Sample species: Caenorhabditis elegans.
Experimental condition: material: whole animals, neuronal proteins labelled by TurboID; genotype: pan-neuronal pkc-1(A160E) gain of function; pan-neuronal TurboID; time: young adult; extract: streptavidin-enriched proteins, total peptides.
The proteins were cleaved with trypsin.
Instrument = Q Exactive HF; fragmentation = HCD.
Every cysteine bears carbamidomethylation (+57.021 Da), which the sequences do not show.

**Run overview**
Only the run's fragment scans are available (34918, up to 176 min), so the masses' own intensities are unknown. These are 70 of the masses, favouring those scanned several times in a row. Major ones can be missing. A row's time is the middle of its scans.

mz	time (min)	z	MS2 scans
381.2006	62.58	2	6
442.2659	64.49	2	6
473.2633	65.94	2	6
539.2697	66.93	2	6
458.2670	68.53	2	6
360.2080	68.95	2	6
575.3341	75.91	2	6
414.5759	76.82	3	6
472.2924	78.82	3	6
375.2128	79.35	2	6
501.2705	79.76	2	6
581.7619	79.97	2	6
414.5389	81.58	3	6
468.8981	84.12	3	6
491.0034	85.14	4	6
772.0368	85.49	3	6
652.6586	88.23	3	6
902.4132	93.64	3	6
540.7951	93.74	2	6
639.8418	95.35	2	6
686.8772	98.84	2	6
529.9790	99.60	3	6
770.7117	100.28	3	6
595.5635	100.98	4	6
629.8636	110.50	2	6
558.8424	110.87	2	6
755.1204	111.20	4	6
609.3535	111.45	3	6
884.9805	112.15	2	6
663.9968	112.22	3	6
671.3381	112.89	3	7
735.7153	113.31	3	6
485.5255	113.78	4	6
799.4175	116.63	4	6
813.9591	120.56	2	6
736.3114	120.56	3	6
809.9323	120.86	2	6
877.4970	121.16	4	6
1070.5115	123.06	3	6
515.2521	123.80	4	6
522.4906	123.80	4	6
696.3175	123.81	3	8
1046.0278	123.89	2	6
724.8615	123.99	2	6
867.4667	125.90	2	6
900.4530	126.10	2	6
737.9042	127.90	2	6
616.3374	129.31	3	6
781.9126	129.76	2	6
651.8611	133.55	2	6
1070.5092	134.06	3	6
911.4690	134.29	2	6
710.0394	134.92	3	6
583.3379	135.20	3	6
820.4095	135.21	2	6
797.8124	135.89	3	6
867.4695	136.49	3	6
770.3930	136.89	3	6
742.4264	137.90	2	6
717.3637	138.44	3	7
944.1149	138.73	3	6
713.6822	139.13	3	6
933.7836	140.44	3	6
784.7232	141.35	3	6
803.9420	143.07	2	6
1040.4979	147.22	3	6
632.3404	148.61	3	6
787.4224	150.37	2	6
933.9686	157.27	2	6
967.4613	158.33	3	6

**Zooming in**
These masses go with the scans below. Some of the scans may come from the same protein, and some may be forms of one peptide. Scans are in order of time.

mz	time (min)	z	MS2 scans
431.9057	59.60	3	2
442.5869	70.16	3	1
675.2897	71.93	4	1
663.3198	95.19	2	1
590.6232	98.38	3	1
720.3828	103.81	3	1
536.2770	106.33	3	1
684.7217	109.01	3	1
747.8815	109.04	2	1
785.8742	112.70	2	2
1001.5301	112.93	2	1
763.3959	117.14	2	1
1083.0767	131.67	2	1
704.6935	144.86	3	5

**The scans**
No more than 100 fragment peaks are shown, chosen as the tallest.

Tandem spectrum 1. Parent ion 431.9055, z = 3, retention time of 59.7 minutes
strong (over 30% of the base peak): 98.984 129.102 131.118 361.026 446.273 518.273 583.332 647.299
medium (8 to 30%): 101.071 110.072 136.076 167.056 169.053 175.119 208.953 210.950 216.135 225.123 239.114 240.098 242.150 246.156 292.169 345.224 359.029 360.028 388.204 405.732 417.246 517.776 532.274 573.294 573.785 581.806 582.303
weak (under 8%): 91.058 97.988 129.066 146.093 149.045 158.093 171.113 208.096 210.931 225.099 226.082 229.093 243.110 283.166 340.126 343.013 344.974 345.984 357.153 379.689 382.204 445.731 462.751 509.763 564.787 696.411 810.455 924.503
Peptide matches:
- LQQNNIHTVAR (secure)
Peak labels: 175.119 y1; 246.156 y2; 345.224 y3; 446.273 y4; 583.332 y5; 292.169 y5++; 696.411 y6; 810.455 y7; 405.732 y7++; 924.503 y8; 462.751 y8++; 242.150 b2; 158.093 y1-NH3; 283.166 y5-H2O++; 517.776 y9-H2O++; 518.273 y9-NH3++; 581.806 y10-H2O++; 582.303 y10-NH3++; 225.123 b2-NH3; 357.153 internal QNN; 101.071 Q immonium; 110.072 H immonium

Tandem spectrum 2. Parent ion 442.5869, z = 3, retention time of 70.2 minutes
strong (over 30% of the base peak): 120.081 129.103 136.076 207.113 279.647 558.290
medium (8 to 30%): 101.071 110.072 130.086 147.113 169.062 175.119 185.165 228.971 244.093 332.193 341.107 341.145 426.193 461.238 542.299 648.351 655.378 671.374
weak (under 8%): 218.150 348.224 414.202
Peptide matches:
- LKNEGLIPENAK (secure)
Peak labels: 147.113 y1; 218.150 y2; 332.193 y3; 461.238 y4; 558.290 y5; 279.647 y5++; 671.374 y6; 542.299 b5; 655.378 b6; 129.103 y1-H2O; 130.086 y1-NH3; 244.093 internal NE; 341.145 internal PEN; 414.202 internal NEGL

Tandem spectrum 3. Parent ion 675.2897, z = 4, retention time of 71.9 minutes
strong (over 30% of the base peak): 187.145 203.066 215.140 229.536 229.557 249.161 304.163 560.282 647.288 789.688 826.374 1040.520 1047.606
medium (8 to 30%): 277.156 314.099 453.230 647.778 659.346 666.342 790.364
Peptide matches:
- DSEGNEKEEEKETETHCNVFMR (probable)
Peak labels: 453.230 y3; 666.342 y5; 826.374 y6; 789.688 y19+++; 203.066 b2; 314.099 b3-H2O

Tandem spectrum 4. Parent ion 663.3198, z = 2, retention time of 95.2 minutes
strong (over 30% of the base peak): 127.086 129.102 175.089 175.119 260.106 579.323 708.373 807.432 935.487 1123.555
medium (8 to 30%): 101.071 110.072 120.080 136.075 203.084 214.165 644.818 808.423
Peptide matches:
- AMGMQVEGTFVR (secure)
Peak labels: 175.119 y1; 579.323 y5; 708.373 y6; 807.432 y7; 935.487 y8; 1123.555 y10; 203.084 b2; 260.106 b3; 175.089 a2; 101.071 Q immonium; 120.080 F immonium

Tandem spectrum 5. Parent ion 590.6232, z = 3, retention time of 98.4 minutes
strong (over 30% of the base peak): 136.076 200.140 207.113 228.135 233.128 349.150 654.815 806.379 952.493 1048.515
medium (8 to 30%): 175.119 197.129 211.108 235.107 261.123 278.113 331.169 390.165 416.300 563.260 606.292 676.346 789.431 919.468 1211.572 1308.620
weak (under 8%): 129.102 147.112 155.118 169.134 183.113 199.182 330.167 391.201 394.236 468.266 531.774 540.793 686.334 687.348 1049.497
Peptide matches:
- AYNIPYEICDDKLR (secure)
Peak labels: 175.119 y1; 416.300 y3; 806.379 y6; 919.468 y7; 1048.515 y8; 1211.572 y9; 606.292 y9++; 1308.620 y10; 654.815 y10++; 235.107 b2; 349.150 b3; 200.140 y3-NH3++; 207.113 a2; 228.135 internal NI; 233.128 internal PY-CO; 261.123 internal PY; 278.113 internal YN; 390.165 internal PYE; 391.201 internal YNI; 136.076 Y immonium

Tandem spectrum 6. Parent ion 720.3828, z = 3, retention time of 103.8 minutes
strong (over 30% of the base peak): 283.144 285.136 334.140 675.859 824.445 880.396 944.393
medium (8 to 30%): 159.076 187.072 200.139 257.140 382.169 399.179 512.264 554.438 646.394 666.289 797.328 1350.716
Peptide matches:
- HFNIPSLPAAQEAHSVALTR (probable)
Peak labels: 646.394 y6; 1350.716 y13; 675.859 y13++; 824.445 y16++; 285.136 b2; 399.179 b3; 512.264 b4; 257.140 a2

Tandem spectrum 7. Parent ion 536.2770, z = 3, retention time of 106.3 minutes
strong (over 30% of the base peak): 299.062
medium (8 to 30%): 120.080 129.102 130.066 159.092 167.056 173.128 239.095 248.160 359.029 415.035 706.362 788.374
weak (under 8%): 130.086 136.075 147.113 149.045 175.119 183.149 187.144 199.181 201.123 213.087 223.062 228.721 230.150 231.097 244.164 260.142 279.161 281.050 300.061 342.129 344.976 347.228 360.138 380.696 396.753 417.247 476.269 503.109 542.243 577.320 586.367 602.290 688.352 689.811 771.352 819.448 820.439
Peptide matches:
- MKVENWIETEVTK (secure)
Peak labels: 147.113 y1; 248.160 y2; 347.228 y3; 476.269 y4; 577.320 y5; 706.362 y6; 819.448 y7; 260.142 b2; 602.290 b5; 788.374 b6; 129.102 y1-H2O; 130.086 y1-NH3; 230.150 y2-H2O; 688.352 y6-H2O; 771.352 b6-NH3; 342.129 internal ETE-H2O; 360.138 internal ETE; 159.092 W immonium

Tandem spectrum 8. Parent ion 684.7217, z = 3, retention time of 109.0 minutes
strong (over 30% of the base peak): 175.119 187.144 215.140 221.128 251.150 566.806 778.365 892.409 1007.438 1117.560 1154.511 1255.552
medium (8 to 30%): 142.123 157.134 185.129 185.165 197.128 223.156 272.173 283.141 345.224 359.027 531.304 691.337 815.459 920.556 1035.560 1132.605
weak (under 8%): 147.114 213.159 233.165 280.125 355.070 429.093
Peptide matches:
- VLKLPNAPSPGYNIEQLAK (probable)
Peak labels: 147.114 y1; 815.459 y7; 1035.560 y9; 1132.605 y10; 566.806 y10++; 213.159 b2; 920.556 b9; 185.165 a2
Probable second peptide in the scan: ITFDNSCWGLR [z=2] - 175.119 y1; 215.140 b2; 345.224 y3; 531.304 y4; 691.337 y5; 778.365 y6; 892.409 y7; 1007.438 y8; 1154.511 y9; 1255.552 y10

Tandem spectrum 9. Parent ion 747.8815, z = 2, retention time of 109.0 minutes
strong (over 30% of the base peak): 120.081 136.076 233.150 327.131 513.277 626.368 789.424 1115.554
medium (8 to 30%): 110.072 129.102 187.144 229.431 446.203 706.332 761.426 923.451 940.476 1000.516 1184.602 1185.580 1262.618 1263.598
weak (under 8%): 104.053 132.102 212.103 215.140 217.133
Peptide matches:
- VRQEIYPNDFTI (secure)
Peak labels: 132.102 y1; 233.150 y2; 513.277 b4; 626.368 b5; 789.424 b6; 1000.516 b8; 1115.554 b9; 1262.618 b10; 215.140 y2-H2O; 761.426 a6; 212.103 internal PN; 327.131 internal PND; 120.081 F immonium; 136.076 Y immonium

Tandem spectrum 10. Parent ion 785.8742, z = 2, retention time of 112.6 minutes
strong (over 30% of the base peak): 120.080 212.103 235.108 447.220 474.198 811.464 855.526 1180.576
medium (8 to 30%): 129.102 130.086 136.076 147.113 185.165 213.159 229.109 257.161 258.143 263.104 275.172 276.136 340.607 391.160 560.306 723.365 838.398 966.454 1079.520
Peptide matches:
- DFQTIQDYLGDQK (secure)
Peak labels: 147.113 y1; 275.172 y2; 447.220 y4; 560.306 y5; 723.365 y6; 838.398 y7; 966.454 y8; 1079.520 y9; 1180.576 y10; 263.104 b2; 391.160 b3; 129.102 y1-H2O; 130.086 y1-NH3; 257.161 y2-H2O; 258.143 y2-NH3; 474.198 b4-H2O; 235.108 a2; 276.136 internal FQ; 120.080 F immonium; 136.076 Y immonium

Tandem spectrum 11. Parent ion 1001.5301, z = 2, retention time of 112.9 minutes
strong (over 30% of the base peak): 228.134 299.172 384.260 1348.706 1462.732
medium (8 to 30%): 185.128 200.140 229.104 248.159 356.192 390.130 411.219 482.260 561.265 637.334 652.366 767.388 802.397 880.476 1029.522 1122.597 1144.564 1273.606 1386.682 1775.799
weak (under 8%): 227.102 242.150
Peptide matches:
- LANIQNPELEIDGIAYTK (secure)
Peak labels: 248.159 y2; 411.219 y3; 482.260 y4; 652.366 y6; 767.388 y7; 880.476 y8; 1348.706 y12; 1462.732 y13; 185.128 b2; 299.172 b3; 637.334 b6-NH3; 200.140 internal NI-CO; 227.102 internal PE; 228.134 internal NI; 242.150 internal IQ; 356.192 internal NIQ

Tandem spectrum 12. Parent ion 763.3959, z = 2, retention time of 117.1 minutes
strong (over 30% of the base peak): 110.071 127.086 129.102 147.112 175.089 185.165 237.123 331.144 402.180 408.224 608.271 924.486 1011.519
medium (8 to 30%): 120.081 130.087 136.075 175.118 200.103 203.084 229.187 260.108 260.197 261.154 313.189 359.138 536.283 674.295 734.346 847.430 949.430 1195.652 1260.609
Peptide matches:
- AMQAISGFALQFNK (secure)
Peak labels: 147.112 y1; 261.154 y2; 408.224 y3; 536.283 y4; 924.486 y8; 1011.519 y9; 1195.652 y11; 203.084 b2; 331.144 b3; 402.180 b4; 129.102 y1-H2O; 130.087 y1-NH3; 175.089 a2; 200.103 internal QA; 260.108 internal MQ; 313.189 internal QAI; 120.081 F immonium

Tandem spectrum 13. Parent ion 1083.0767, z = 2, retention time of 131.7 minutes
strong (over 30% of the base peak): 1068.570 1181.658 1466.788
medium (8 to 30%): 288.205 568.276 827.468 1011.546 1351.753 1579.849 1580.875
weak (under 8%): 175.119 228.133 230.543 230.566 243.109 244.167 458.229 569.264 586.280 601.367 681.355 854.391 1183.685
Peptide matches:
- ETLNQIDGLLGPSPEALELR (secure)
Peak labels: 175.119 y1; 288.205 y2; 601.367 y5; 827.468 y7; 1011.546 y9; 1068.570 y10; 1181.658 y11; 1351.753 y13; 1466.788 y14; 1579.849 y15; 458.229 b4; 586.280 b5; 568.276 b5-H2O; 569.264 b5-NH3; 681.355 b6-H2O; 854.391 b8-NH3; 228.133 internal LN; 243.109 internal NQ

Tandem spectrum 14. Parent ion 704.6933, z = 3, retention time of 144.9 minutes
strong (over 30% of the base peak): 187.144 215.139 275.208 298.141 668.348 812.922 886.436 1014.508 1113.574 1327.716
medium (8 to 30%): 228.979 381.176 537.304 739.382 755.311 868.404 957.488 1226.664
Peptide matches:
- LTGTDPEATIVGAFAMFDKK (secure)
Peak labels: 275.208 y2; 537.304 y4; 668.348 y5; 739.382 y6; 957.488 y8; 1014.508 y9; 1113.574 y10; 1226.664 y11; 1327.716 y12; 812.922 y15++; 215.139 b2; 868.404 b9-H2O; 187.144 a2; 298.141 internal PEA

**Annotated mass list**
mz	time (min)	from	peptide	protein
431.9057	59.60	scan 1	LQQNNIHTVAR	apb-1
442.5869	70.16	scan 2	LKNEGLIPENAK	eif-1.a
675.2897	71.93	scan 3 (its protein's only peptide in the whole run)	DSEGNEKEEEKETETHCNVFMR	hrpu-2 (rests on one peptide)
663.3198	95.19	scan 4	AMGMQVEGTFVR	apb-1
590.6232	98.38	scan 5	AYNIPYEICDDKLR	cdr-2
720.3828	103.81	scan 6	HFNIPSLPAAQEAHSVALTR	cdr-2
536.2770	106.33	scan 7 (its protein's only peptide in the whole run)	MKVENWIETEVTK	Protein phosphatase 1 regulatory subunit 14B (Q7YX00) (rests on one peptide)
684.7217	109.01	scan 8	VLKLPNAPSPGYNIEQLAK	N(6)-L-threonylcarbamoyladenine synthase (Q9BL28)
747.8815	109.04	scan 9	VRQEIYPNDFTI	cdr-2
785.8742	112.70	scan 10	DFQTIQDYLGDQK	cdr-2
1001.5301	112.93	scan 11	LANIQNPELEIDGIAYTK	N(6)-L-threonylcarbamoyladenine synthase (Q9BL28)
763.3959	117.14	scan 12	AMQAISGFALQFNK	apb-1
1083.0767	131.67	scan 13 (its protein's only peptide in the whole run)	ETLNQIDGLLGPSPEALELR	lin-2 (rests on one peptide)
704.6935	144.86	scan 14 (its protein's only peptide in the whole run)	LTGTDPEATIVGAFAMFDKK	mlc-2 (rests on one peptide)

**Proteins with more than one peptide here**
- Scans 1, 4 and 12: 3 peptides of AP complex subunit beta (apb-1, Q9N4F3). These scans cover residues 739-750, 765-778 and 887-897 of its 955 residues.
- Scans 5, 6, 9 and 10: 4 peptides of CaDmium Responsive (cdr-2, G5ECX9). These scans cover residues 73-86, 116-135, 208-220 and 267-278 of its 278 residues.
- Scans 8 and 11: 2 peptides of N(6)-L-threonylcarbamoyladenine synthase (CELE_Y71H2AM.1, Q9BL28). These scans cover residues 63-80 and 169-187 of its 337 residues.